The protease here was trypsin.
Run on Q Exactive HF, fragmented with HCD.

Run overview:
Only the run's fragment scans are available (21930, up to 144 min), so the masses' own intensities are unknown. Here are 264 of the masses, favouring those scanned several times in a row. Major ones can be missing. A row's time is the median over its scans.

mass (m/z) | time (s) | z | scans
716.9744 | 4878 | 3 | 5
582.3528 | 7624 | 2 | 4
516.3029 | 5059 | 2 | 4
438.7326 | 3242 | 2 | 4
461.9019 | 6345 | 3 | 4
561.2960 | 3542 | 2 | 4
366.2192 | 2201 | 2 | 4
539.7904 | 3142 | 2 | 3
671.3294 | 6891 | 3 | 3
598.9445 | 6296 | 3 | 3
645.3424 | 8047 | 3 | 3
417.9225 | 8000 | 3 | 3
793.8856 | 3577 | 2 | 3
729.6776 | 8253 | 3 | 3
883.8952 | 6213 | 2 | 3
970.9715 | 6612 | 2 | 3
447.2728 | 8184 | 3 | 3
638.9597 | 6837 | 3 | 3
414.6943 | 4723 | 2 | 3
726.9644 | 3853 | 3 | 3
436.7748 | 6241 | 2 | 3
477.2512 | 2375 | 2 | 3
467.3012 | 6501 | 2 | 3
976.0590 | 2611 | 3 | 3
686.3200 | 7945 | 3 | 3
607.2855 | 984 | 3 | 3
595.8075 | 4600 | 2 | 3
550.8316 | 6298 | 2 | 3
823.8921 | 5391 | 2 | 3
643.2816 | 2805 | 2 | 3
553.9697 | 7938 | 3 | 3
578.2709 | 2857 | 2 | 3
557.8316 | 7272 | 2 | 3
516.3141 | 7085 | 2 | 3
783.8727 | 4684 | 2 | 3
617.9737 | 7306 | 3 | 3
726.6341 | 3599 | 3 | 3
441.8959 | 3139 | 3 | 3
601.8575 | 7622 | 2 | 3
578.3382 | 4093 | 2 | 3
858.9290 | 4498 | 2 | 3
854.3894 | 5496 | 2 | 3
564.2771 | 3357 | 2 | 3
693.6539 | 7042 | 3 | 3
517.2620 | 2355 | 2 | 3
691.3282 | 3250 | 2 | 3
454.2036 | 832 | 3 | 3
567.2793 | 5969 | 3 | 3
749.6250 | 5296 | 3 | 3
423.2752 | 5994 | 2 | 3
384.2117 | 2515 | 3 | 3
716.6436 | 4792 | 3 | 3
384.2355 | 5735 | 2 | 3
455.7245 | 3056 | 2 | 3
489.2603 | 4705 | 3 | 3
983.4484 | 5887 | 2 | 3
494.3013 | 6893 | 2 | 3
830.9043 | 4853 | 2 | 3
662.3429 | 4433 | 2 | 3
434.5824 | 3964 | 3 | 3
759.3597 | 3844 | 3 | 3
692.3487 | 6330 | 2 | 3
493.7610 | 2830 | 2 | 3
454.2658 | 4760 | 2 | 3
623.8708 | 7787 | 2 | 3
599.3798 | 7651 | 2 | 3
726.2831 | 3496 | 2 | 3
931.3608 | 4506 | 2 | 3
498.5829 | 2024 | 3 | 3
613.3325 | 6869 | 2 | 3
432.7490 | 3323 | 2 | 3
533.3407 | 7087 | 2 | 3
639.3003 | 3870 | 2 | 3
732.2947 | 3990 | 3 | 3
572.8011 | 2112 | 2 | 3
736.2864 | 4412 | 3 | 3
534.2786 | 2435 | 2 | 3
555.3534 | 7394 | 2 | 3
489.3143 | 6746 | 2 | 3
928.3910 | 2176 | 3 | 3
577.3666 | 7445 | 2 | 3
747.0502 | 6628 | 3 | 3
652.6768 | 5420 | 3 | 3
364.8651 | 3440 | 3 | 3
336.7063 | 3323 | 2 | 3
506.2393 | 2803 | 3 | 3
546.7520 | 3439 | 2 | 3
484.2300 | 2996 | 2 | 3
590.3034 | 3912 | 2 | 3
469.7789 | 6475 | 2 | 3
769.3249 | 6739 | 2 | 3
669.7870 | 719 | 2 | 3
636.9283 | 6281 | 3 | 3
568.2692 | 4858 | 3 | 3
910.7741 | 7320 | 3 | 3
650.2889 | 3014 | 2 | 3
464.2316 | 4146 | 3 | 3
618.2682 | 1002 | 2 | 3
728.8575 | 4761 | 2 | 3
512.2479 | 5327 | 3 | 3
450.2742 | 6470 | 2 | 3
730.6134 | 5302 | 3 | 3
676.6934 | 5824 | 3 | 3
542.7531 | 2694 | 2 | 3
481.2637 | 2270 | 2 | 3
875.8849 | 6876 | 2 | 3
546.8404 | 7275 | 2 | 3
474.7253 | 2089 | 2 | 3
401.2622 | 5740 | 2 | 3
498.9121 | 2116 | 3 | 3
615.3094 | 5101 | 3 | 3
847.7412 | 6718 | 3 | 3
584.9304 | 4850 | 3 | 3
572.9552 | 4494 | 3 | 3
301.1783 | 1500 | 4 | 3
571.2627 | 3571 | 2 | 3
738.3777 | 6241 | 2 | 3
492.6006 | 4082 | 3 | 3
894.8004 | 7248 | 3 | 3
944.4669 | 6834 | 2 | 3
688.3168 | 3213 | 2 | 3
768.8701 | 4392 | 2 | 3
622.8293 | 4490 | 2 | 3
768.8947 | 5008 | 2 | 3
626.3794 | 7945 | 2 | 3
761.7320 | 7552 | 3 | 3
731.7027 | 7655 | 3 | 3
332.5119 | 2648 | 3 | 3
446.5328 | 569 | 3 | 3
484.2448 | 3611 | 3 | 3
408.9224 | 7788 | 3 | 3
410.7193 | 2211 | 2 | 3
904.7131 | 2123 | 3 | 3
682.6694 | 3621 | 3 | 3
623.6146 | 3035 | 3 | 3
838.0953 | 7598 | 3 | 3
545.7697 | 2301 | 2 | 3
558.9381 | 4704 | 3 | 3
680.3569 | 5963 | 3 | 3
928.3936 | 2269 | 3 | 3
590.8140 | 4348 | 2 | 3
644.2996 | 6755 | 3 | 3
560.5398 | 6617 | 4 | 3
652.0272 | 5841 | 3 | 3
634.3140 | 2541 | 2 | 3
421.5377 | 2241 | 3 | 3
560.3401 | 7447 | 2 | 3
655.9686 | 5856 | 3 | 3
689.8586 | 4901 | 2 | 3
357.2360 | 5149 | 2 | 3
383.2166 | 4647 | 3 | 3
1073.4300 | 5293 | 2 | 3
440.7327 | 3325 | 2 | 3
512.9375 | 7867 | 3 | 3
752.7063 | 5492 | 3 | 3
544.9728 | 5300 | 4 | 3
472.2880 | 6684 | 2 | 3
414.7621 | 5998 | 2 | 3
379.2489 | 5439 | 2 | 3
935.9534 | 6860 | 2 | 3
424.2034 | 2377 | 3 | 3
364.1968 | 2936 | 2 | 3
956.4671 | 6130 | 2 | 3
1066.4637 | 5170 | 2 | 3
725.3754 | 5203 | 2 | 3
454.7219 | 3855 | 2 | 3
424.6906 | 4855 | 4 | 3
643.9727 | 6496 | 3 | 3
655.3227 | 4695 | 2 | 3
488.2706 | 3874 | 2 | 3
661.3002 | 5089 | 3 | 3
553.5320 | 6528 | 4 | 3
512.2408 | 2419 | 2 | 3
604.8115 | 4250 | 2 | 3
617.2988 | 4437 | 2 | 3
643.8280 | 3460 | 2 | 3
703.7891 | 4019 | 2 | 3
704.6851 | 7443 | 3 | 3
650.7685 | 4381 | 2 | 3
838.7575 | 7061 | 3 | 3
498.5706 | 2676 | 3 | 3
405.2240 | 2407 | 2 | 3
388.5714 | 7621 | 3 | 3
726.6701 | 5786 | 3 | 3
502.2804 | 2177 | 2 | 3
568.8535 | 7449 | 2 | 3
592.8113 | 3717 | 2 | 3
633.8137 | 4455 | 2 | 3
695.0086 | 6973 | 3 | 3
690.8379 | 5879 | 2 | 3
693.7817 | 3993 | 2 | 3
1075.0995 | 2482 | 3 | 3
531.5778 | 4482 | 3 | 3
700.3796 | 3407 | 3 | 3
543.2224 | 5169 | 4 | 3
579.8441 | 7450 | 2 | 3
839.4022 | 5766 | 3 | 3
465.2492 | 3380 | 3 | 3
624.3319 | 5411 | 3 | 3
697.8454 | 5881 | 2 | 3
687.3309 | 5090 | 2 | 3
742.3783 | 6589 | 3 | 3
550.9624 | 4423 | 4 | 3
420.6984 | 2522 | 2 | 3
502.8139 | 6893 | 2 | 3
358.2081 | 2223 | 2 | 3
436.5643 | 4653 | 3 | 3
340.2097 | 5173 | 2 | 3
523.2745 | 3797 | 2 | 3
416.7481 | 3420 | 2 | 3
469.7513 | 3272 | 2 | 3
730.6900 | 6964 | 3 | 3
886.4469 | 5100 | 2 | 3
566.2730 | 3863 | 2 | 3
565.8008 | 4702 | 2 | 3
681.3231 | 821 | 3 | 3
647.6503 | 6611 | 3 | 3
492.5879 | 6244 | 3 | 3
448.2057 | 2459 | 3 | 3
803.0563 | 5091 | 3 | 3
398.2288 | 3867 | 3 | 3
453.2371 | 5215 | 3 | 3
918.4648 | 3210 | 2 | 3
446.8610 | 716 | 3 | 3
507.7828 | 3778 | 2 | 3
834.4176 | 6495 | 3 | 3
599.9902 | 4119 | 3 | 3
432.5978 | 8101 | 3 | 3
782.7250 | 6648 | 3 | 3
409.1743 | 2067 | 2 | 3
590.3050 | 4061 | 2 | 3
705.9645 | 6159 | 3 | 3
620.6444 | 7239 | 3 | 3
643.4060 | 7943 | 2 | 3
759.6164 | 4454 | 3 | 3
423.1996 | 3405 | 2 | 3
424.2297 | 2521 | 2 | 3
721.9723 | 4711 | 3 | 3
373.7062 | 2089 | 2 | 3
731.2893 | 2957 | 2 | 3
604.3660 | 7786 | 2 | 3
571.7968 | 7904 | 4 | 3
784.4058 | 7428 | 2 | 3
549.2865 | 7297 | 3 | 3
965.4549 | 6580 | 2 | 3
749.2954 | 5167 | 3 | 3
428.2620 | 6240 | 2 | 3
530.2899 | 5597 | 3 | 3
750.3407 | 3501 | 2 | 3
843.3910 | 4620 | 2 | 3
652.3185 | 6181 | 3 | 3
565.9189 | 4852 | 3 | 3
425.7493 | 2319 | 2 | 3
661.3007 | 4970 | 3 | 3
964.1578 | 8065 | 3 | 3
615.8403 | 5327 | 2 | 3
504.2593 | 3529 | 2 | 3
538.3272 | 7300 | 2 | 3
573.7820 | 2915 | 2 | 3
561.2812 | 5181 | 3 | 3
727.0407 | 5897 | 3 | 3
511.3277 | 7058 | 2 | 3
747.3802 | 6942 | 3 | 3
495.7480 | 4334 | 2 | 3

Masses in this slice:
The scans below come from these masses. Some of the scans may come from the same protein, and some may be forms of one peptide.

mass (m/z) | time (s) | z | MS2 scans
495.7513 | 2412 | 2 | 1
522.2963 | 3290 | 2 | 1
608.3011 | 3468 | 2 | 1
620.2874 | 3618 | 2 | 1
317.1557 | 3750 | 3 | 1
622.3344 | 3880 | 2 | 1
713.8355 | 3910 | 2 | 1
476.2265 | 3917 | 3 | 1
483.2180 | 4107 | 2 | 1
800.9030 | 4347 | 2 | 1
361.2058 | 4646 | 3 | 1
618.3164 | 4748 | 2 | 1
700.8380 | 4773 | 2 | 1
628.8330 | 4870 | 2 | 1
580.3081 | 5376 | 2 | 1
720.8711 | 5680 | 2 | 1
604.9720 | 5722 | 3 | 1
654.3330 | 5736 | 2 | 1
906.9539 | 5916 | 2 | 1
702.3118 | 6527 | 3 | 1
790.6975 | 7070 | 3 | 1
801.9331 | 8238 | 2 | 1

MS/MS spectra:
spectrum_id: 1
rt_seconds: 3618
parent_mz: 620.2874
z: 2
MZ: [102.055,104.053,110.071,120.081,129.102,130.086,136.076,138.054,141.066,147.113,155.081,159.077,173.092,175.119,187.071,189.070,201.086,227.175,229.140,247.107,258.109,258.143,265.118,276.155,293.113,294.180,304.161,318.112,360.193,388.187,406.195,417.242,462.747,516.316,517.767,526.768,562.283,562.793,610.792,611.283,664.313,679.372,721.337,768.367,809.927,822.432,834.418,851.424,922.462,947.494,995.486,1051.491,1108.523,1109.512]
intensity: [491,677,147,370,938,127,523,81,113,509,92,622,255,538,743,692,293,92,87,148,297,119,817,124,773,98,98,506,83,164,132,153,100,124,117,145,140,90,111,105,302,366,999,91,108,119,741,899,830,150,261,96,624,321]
What each peak is: 102.055 imm. E; 104.053 imm. M; 136.076 imm. Y; 175.119 y1; 189.070 b2; 258.109 internal-GEA; 304.161 y2; 318.112 b3; 417.242 y3; 516.316 y4; 611.283 precursor-H2O++; 679.372 y5; 851.424 y7; 922.462 y8; 1051.491 y9; 1108.523 y10
Leading candidate: MGEAGDYVIER (0.99)

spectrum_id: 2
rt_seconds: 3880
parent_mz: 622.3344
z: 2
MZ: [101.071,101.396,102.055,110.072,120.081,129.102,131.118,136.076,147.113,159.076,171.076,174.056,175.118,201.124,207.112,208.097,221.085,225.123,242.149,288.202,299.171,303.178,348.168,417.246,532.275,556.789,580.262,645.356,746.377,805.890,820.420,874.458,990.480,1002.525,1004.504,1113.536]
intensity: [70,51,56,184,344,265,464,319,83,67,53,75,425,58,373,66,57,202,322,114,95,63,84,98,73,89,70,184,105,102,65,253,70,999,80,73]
What each peak is: 101.071 imm. Q; 102.055 imm. E; 175.118 y1; 225.123 b2-NH3; 242.149 b2; 288.202 y2; 299.171 b3; 417.246 y3; 532.275 y4; 556.789 y10-H2O++; 645.356 y5; 874.458 y7; 1002.525 y9; 1113.536 y10-NH3
Leading candidate: LQGATQLDEIR (0.99)

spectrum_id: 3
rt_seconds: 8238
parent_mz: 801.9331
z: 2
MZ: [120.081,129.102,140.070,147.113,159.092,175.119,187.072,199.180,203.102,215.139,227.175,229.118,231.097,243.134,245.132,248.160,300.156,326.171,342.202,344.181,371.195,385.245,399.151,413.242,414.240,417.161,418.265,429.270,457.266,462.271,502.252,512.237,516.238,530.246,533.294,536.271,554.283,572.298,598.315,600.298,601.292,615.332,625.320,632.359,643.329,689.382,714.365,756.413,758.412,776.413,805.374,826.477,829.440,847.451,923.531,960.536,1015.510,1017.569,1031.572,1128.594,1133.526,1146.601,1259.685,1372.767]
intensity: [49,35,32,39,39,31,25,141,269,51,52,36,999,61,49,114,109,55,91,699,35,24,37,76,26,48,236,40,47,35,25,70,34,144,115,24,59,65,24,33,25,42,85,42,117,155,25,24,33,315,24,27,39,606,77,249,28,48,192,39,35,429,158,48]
What each peak is: 129.102 y1-H2O; 147.113 y1; 187.072 internal-DA; 199.180 internal-LI-CO; 203.102 a2; 215.139 internal-LT; 227.175 internal-LI; 229.118 internal-ID; 231.097 b2; 243.134 internal-EL; 248.160 y2; 300.156 internal-IDA; 326.171 b3-H2O; 342.202 internal-LID; 344.181 b3; 371.195 internal-DAIA; 413.242 internal-LIDA; 418.265 y4; 429.270 a4; 457.266 b4; 533.294 y5; 554.283 b5-H2O; 572.298 b5; 615.332 y6-NH3; 625.320 b6-H2O; 632.359 y6; 643.329 b6; 689.382 y7; 756.413 b7; 776.413 y8; 829.440 y9-H2O; 847.451 y9; 960.536 y10; 1031.572 y11; 1128.594 y12-H2O; 1146.601 y12; 1259.685 y13; 1372.767 y14
Leading candidate: TELIDAIASGVDGLTK (0.99)

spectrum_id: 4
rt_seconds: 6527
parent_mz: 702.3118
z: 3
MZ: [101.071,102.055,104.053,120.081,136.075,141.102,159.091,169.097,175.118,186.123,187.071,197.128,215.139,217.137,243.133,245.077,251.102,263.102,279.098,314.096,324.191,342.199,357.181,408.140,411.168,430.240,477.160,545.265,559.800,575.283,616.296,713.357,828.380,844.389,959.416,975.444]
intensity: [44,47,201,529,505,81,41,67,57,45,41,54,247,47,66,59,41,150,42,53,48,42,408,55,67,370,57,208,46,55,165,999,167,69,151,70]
What each peak is: 102.055 a1; 104.053 imm. M; 120.081 imm. F; 136.075 imm. Y; 141.102 internal-PA-CO; 169.097 internal-PA; 175.118 y1; 187.071 internal-AD; 215.139 a2; 243.133 b2; 245.077 internal-DE; 251.102 internal-SY; 263.102 internal-FD; 279.098 internal-YD; 324.191 b3-H2O; 342.199 b3; 357.181 y7++; 408.140 internal-YDE; 430.240 y4; 545.265 y5; 616.296 y6; 713.357 y7; 844.389 y8; 959.416 y9
Leading candidate: EIVYDESYFDMPADSPAR (0.99)

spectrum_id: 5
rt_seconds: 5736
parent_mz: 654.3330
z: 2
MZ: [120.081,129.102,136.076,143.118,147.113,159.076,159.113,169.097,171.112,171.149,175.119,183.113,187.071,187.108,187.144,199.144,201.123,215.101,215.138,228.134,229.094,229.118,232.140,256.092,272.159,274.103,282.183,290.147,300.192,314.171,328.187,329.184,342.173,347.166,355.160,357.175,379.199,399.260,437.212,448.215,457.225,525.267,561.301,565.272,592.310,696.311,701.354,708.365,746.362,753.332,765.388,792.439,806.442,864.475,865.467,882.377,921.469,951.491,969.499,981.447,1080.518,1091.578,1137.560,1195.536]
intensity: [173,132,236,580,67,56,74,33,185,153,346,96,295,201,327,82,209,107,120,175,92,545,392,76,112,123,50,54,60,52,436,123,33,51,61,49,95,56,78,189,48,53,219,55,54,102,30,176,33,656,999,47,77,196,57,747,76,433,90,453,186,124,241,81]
What each peak is: -
Leading candidate: unassigned

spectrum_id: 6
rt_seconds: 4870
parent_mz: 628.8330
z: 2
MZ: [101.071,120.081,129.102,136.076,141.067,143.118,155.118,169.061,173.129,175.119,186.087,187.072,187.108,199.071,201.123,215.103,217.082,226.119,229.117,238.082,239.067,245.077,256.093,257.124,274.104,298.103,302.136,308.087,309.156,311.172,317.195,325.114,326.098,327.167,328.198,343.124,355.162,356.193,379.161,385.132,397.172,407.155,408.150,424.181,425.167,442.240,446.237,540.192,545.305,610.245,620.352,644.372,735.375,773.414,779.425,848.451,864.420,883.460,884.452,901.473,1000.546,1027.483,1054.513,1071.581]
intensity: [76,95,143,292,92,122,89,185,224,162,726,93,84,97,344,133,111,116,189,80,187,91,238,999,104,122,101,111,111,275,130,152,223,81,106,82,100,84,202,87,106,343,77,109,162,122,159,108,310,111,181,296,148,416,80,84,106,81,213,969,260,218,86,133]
What each peak is: 101.071 imm. Q; 169.061 b2-NH3; 175.119 y1; 186.087 b2; 201.123 internal-EV-CO; 229.117 internal-EV; 257.124 b3; 317.195 y3; 328.198 a4; 356.193 b4; 442.240 y8-H2O++; 446.237 y4; 545.305 y5; 644.372 y6; 773.414 y7; 883.460 y8-H2O; 884.452 y8-NH3; 901.473 y8; 1000.546 y9; 1071.581 y10
Leading candidate: ANAVQEVVEAAR (0.99)

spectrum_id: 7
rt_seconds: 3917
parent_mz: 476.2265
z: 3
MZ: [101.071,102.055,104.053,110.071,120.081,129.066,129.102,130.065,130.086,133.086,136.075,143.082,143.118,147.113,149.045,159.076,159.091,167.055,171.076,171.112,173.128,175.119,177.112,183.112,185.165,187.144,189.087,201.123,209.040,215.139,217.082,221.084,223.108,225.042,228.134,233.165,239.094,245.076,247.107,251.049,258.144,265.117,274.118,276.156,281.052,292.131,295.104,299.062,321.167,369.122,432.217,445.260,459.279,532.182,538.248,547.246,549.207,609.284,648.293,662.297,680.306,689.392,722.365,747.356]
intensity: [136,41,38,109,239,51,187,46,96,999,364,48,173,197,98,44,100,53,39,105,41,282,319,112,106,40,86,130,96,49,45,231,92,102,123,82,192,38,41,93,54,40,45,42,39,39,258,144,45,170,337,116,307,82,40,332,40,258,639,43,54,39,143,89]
What each peak is: 101.071 a1; 102.055 imm. E; 104.053 imm. M; 136.075 imm. Y; 175.119 y1; 258.144 internal-SGL; 274.118 b2-H2O; 292.131 b2; 432.217 y3; 547.246 y4; 549.207 b5-H2O; 648.293 y5; 662.297 b6-H2O; 680.306 b6; 747.356 y6
Leading candidate: QYMSGLVTDQER (0.99)

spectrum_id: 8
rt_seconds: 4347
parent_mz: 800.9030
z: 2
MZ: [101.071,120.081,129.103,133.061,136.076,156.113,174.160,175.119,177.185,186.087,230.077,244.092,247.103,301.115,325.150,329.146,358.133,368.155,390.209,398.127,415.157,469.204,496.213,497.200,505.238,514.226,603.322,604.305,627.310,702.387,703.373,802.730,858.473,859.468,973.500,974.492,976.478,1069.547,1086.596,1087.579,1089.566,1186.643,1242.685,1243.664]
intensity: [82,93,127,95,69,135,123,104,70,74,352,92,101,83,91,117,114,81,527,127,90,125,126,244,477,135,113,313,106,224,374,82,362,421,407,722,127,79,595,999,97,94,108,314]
What each peak is: 101.071 imm. Q; 175.119 y1; 186.087 internal-QG; 230.077 b3; 244.092 internal-DQ; 301.115 internal-GDQ; 358.133 b4; 390.209 y4; 398.127 b5-NH3; 415.157 b5; 496.213 b6-H2O; 497.200 b6-NH3; 505.238 y5; 514.226 b6; 604.305 y6; 627.310 b7; 703.373 y7; 859.468 y9; 974.492 y10; 1087.579 y11; 1186.643 y12; 1243.664 y13
Leading candidate: GGDQGVIDGVVVN[+0.9840]GSAR (0.99)

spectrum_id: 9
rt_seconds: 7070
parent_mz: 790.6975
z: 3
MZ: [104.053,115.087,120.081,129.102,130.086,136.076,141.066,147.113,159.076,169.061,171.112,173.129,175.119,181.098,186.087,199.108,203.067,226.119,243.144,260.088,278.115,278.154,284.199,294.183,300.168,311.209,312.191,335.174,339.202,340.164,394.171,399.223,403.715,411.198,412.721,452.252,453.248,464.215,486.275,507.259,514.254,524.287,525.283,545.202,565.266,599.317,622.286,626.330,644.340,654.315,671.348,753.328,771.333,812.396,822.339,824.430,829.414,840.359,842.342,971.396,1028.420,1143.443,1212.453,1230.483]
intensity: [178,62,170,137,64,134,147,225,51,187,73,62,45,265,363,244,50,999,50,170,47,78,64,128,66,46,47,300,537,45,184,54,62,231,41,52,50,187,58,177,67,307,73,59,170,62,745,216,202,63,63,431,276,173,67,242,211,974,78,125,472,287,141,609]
What each peak is: 104.053 imm. M; 120.081 imm. F; 129.102 y1-H2O; 130.086 y1-NH3; 141.066 internal-GT-H2O; 147.113 y1; 159.076 internal-GT; 169.061 b2-NH3; 171.112 internal-TP-CO; 181.098 internal-TP-H2O; 186.087 b2; 199.108 internal-TP; 203.067 internal-SD; 226.119 internal-PQ; 260.088 internal-SDG; 278.154 y2; 294.183 internal-PTI-H2O; 312.191 internal-PTI; 335.174 y3; 339.202 internal-PQI; 340.164 internal-NPQ; 394.171 b4-NH3; 399.223 internal-PTIS; 411.198 b4; 453.248 internal-NPQI; 464.215 y4; 507.259 b5-NH3; 524.287 b5; 565.266 y5; 622.286 y6; 644.340 internal-PQIFGT; 654.315 b6-NH3; 671.348 b6; 753.328 y7; 771.333 y15++; 812.396 b8-NH3; 822.339 y8-H2O; 829.414 b8; 840.359 y8; 971.396 y9; 1028.420 y10; 1143.443 y11; 1212.453 y12-H2O; 1230.483 y12
Leading candidate: ANPQIFGTPTISDGMSMGTEGMK (0.99)

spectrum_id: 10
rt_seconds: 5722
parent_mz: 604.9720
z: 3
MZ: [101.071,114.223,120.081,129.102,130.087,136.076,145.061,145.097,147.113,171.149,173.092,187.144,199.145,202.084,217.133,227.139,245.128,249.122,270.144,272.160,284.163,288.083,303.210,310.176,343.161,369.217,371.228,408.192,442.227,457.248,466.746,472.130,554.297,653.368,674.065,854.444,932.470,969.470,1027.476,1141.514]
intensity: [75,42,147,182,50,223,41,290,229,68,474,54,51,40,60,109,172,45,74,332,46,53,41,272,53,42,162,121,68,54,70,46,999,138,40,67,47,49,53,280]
What each peak is: 120.081 imm. F; 129.102 y1-H2O; 130.087 y1-NH3; 136.076 imm. Y; 145.097 a2; 147.113 y1; 171.149 internal-VV-CO; 173.092 b2; 199.145 internal-VV; 202.084 internal-SN; 217.133 internal-PF-CO; 245.128 internal-PF; 272.160 b3; 288.083 internal-N[+0.9840]GD; 310.176 y2; 371.228 b4; 408.192 internal-PFY; 457.248 y3; 554.297 y4; 653.368 y5; 854.444 y7; 969.470 y8; 1141.514 y10
Leading candidate: TAVVSTIN[+0.9840]GDSNVPFYK (0.90)

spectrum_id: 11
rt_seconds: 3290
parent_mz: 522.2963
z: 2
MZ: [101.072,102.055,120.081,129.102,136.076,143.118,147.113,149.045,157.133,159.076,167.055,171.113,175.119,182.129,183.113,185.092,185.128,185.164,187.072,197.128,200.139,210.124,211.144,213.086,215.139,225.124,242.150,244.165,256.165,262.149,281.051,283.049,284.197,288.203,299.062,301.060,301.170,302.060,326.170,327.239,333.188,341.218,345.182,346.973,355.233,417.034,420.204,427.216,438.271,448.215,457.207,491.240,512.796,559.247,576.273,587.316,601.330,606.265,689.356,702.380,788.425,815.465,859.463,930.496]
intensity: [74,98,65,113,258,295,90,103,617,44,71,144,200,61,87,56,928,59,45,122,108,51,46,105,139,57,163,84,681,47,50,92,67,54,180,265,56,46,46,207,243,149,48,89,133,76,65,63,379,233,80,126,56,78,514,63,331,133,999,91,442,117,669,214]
What each peak is: 101.072 imm. Q; 143.118 internal-AV-CO; 157.133 a2; 159.076 internal-AS; 171.113 internal-AV; 175.119 y1; 185.128 b2; 187.072 internal-DA; 242.150 internal-LQ; 256.165 b3; 262.149 y2; 284.197 internal-AVL; 327.239 a4; 333.188 y3; 341.218 internal-VLQ; 345.182 y6++; 355.233 b4; 448.215 y4; 559.247 y5-NH3; 576.273 y5; 689.356 y6; 788.425 y7; 859.463 y8; 930.496 y9
Leading candidate: LAAVLQDASR (0.99)

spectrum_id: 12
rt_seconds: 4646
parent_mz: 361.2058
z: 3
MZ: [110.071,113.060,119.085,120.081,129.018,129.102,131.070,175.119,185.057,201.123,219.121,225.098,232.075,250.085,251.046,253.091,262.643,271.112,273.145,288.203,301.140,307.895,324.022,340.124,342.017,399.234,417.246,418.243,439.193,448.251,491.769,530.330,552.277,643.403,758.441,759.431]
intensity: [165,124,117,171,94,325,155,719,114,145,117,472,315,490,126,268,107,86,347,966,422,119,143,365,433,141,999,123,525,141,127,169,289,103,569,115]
What each peak is: 110.071 imm. H; 175.119 y1; 225.098 internal-SH; 253.091 internal-HD; 288.203 y2; 340.124 internal-SHD; 399.234 y3-H2O; 417.246 y3; 439.193 b4; 448.251 y7++; 491.769 y8++; 530.330 y4; 552.277 b5; 758.441 y6
Leading candidate: VSHDLLELR (0.99)

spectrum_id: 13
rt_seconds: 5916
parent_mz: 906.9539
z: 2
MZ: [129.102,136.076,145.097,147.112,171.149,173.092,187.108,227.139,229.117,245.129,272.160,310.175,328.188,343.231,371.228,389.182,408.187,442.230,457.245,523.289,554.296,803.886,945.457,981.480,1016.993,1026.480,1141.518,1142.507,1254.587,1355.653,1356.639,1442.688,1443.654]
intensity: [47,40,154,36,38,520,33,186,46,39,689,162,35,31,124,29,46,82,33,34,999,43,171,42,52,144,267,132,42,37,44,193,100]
Same neutral mass as scan 10, in a different charge state, but 3 min later. The peaks in common include scan 10's b2, b3, b4, y1, y2, y3, y4 and y10.
What each peak is: 129.102 y1-H2O; 136.076 imm. Y; 145.097 a2; 147.112 y1; 173.092 b2; 187.108 internal-VS; 229.117 internal-IN[+0.9840]; 245.129 internal-PF; 272.160 b3; 310.175 y2; 343.231 a4; 371.228 b4; 457.245 y3; 554.296 y4; 1026.480 y9; 1141.518 y10; 1254.587 y11; 1355.653 y12; 1356.639 b14; 1442.688 y13
Leading candidate: TAVVSTIN[+0.9840]GDSNVPFYK (0.98)

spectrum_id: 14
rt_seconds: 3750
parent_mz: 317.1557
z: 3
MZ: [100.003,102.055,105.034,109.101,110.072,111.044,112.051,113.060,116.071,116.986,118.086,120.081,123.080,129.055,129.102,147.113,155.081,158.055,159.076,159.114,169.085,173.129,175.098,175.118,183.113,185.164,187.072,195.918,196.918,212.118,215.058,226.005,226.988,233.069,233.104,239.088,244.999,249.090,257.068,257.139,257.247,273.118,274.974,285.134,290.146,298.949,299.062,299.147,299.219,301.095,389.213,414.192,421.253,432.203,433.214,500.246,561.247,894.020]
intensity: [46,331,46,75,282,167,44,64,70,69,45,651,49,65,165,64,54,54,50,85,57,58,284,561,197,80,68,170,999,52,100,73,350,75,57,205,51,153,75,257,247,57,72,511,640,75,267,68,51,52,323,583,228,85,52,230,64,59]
What each peak is: 102.055 imm. E; 110.072 imm. H; 120.081 imm. F; 175.118 y1; 257.139 a2; 273.118 y2-NH3; 285.134 b2; 290.146 y2; 389.213 y3; 414.192 b3-H2O; 432.203 b3; 500.246 y4-H2O; 561.247 b4
Leading candidate: HFFEVDR (0.95)

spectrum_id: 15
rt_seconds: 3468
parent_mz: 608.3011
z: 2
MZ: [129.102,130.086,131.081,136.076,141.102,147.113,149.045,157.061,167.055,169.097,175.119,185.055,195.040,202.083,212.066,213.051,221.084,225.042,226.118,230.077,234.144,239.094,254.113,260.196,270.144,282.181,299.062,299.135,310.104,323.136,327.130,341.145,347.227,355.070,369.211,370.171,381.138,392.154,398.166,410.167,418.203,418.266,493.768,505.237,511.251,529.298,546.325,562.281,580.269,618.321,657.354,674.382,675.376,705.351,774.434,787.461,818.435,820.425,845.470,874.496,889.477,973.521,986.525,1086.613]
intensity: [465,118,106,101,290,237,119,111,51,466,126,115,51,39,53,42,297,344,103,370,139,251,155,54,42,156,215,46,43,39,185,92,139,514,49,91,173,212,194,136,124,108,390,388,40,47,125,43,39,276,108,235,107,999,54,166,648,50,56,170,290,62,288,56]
What each peak is: 141.102 internal-PA-CO; 169.097 internal-PA; 175.119 y1; 202.083 a2; 212.066 b2-H2O; 213.051 b2-NH3; 230.077 b2; 282.181 internal-PAL; 299.135 a3; 310.104 b3-NH3; 327.130 b3; 369.211 internal-PALS; 370.171 a4; 381.138 b4-NH3; 398.166 b4; 418.203 y4; 493.768 y10++; 505.237 y5; 511.251 b5; 580.269 b6-H2O; 618.321 y6; 705.351 y7; 818.435 y8; 889.477 y9; 986.525 y10
Leading candidate: DNPALSLSGGER (0.99)

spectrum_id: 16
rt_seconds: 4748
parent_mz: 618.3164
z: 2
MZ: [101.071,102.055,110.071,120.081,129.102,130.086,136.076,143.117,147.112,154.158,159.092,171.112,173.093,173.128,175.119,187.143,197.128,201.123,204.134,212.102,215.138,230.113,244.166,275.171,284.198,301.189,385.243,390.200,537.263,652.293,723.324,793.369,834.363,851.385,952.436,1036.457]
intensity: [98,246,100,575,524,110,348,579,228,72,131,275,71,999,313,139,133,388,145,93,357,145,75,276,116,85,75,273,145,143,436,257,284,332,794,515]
What each peak is: 101.071 imm. Q; 120.081 imm. F; 129.102 y1-H2O; 130.086 y1-NH3; 143.117 a2; 147.112 y1; 171.112 b2; 187.143 internal-IT-CO; 197.128 internal-IT-H2O; 204.134 y2; 212.102 internal-TQ-H2O; 215.138 internal-IT; 230.113 internal-TQ; 275.171 y3; 284.198 b3; 385.243 b4; 390.200 y4; 537.263 y5; 652.293 y6; 723.324 y7; 834.363 y8-NH3; 851.385 y8; 952.436 y9
Leading candidate: GLITQADFDAGK (0.99)

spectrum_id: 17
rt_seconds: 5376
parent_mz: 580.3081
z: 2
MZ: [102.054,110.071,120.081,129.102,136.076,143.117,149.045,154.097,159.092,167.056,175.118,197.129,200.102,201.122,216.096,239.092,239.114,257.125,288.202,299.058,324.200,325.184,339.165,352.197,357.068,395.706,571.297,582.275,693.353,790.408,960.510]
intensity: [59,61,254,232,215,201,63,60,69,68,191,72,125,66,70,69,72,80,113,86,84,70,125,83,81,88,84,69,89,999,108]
What each peak is: 102.054 imm. E; 120.081 imm. F; 175.118 y1; 200.102 b2; 239.114 b3-H2O; 257.125 b3; 288.202 y2; 352.197 b4-H2O; 395.706 y6++; 571.297 precursor-H2O++; 693.353 y5; 790.408 y6; 960.510 y8
Leading candidate: QAGIPFEEIR (0.99)

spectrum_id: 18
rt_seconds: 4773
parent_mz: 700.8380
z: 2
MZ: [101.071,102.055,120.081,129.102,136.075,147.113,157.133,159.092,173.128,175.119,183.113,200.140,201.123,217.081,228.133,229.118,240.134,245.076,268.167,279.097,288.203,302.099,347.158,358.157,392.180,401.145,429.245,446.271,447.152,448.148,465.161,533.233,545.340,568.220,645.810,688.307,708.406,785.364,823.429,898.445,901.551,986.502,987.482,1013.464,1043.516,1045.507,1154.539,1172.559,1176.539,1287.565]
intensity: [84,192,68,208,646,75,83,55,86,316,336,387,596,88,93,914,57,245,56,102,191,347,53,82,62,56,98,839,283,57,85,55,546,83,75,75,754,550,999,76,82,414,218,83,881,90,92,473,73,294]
What each peak is: 102.055 imm. E; 136.075 imm. Y; 175.119 y1; 201.123 a2; 217.081 internal-DE-CO; 229.118 b2; 245.076 internal-DE; 279.097 internal-YD; 288.203 y2; 302.099 internal-DEG; 358.157 b3; 429.245 y4-NH3; 446.271 y4; 465.161 internal-DEGY; 545.340 y5; 708.406 y6; 823.429 y7; 986.502 y8; 1043.516 y9; 1154.539 y10-H2O; 1172.559 y10
Leading candidate: LDEGYDYVGTIR (0.99)

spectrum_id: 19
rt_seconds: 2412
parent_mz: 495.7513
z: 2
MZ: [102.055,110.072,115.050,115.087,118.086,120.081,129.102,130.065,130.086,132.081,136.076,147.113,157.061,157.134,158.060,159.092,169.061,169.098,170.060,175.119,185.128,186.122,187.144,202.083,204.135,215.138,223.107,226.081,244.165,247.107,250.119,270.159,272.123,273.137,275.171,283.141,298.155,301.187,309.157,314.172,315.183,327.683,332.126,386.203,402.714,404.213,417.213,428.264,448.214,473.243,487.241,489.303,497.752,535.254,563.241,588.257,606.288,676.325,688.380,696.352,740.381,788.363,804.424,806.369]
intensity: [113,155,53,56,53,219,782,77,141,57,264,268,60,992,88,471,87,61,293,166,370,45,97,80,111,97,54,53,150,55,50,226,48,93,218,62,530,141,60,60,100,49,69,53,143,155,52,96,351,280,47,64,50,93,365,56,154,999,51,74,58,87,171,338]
What each peak is: 102.055 imm. E; 129.102 y1-H2O; 130.086 y1-NH3; 147.113 y1; 157.134 a2; 185.128 b2; 186.122 y2-H2O; 204.135 y2; 272.123 internal-EAA; 275.171 y3; 314.172 b3; 332.126 internal-AME; 386.203 y4-H2O; 404.213 y4; 487.241 precursor-NH3++; 535.254 y5; 606.288 y6; 788.363 y8-H2O; 806.369 y8
Leading candidate: ALEAAMEAGK (0.99)

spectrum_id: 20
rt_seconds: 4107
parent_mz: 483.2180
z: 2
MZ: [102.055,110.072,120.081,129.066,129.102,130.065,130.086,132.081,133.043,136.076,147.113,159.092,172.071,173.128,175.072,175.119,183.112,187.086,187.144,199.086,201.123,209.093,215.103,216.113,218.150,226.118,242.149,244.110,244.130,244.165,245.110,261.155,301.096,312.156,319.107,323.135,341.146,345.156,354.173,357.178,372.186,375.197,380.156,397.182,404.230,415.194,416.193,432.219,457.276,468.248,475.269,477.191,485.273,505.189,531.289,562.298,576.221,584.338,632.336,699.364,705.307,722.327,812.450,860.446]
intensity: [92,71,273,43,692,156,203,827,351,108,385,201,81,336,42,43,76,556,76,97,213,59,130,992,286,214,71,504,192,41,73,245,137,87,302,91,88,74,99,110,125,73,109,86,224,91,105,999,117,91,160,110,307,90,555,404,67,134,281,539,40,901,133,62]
What each peak is: 129.102 y1-H2O; 130.086 y1-NH3; 133.043 imm. C(cam); 147.113 y1; 159.092 imm. W; 201.123 y2-NH3; 216.113 a2; 218.150 y2; 244.110 b2; 301.096 internal-C[+57.0215]SA-H2O; 319.107 internal-C[+57.0215]SA; 345.156 internal-SAW; 404.230 y3; 416.193 internal-SAWA; 475.269 y4; 505.189 internal-WC[+57.0215]SA; 562.298 y5; 705.307 y6-NH3; 722.327 y6
Leading candidate: GWC[+57.0215]SAWAK (0.99)

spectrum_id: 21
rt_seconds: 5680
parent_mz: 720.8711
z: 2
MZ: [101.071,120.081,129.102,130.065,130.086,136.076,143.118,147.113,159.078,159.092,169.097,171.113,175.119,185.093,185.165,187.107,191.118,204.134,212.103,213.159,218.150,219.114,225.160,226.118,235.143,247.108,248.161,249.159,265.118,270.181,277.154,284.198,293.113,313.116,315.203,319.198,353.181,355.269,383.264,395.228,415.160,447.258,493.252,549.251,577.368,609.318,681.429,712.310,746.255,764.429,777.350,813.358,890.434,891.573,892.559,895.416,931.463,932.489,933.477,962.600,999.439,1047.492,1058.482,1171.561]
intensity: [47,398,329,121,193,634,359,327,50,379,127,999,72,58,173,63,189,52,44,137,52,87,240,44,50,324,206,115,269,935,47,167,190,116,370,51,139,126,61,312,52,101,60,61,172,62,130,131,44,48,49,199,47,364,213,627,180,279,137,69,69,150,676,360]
What each peak is: 120.081 imm. F; 129.102 y1-H2O; 130.086 y1-NH3; 136.076 imm. Y; 143.118 a2; 147.113 y1; 171.113 b2; 185.165 internal-VL-CO; 213.159 internal-VL; 248.161 y2; 249.159 internal-LY-CO; 270.181 b3; 277.154 internal-LY; 284.198 internal-AVL; 355.269 a4; 383.264 b4; 395.228 y3; 447.258 internal-AVLY; 609.318 y5; 895.416 y8; 1058.482 y9; 1171.561 y10
Leading candidate: VAVLYGNDDVFTK (0.99)

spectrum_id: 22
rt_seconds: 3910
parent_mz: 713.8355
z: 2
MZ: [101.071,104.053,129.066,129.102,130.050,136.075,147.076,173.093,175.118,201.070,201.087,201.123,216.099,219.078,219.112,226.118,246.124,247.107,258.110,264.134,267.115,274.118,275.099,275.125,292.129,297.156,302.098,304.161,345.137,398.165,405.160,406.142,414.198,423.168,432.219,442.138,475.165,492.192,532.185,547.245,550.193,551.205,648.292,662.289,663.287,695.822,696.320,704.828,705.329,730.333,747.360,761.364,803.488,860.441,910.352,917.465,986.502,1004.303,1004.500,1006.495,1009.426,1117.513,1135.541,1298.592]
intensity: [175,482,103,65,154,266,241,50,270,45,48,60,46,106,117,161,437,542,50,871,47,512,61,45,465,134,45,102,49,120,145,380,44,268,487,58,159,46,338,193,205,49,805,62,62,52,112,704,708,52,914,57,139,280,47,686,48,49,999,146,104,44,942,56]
Same neutral mass as scan 7, at another charge and at about the same time. Shared peaks include scan 7's b2, y1, y3, y4, y5 and y6.
What each peak is: 101.071 a1; 104.053 imm. M; 136.075 imm. Y; 175.118 y1; 201.070 internal-MS-H2O; 201.123 internal-VT; 219.078 internal-MS; 258.110 internal-QE; 264.134 a2; 274.118 b2-H2O; 275.099 b2-NH3; 292.129 b2; 304.161 y2; 345.137 internal-TDQ; 405.160 b3-H2O; 406.142 b3-NH3; 423.168 b3; 432.219 y3; 492.192 b4-H2O; 547.245 y4; 550.193 b5-NH3; 648.292 y5; 662.289 b6-H2O; 704.828 precursor-H2O++; 705.329 precursor-H2O++ isotope; 730.333 y6-NH3; 747.360 y6; 761.364 b7-H2O; 860.441 y7; 917.465 y8; 1004.500 y9; 1135.541 y10; 1298.592 y11
Leading candidate: QYMSGLVTDQER (0.99)

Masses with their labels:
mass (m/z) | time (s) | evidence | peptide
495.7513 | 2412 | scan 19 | ALEAAMEAGK
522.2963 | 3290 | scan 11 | LAAVLQDASR
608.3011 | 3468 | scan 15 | DNPALSLSGGER
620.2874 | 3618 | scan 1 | MGEAGDYVIER
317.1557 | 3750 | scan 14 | HFFEVDR
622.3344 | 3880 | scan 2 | LQGATQLDEIR
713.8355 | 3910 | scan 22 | QYMSGLVTDQER
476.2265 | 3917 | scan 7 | QYMSGLVTDQER
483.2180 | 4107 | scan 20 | GWC[+57.0215]SAWAK
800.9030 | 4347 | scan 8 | GGDQGVIDGVVVN[+0.9840]GSAR
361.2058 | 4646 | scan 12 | VSHDLLELR
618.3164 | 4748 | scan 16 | GLITQADFDAGK
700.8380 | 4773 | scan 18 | LDEGYDYVGTIR
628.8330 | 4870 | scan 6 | ANAVQEVVEAAR
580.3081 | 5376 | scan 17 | QAGIPFEEIR
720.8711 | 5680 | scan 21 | VAVLYGNDDVFTK
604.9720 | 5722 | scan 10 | TAVVSTIN[+0.9840]GDSNVPFYK
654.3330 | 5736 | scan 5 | no label
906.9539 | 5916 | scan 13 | TAVVSTIN[+0.9840]GDSNVPFYK
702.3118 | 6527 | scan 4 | EIVYDESYFDMPADSPAR
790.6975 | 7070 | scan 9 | ANPQIFGTPTISDGMSMGTEGMK
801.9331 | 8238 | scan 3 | TELIDAIASGVDGLTK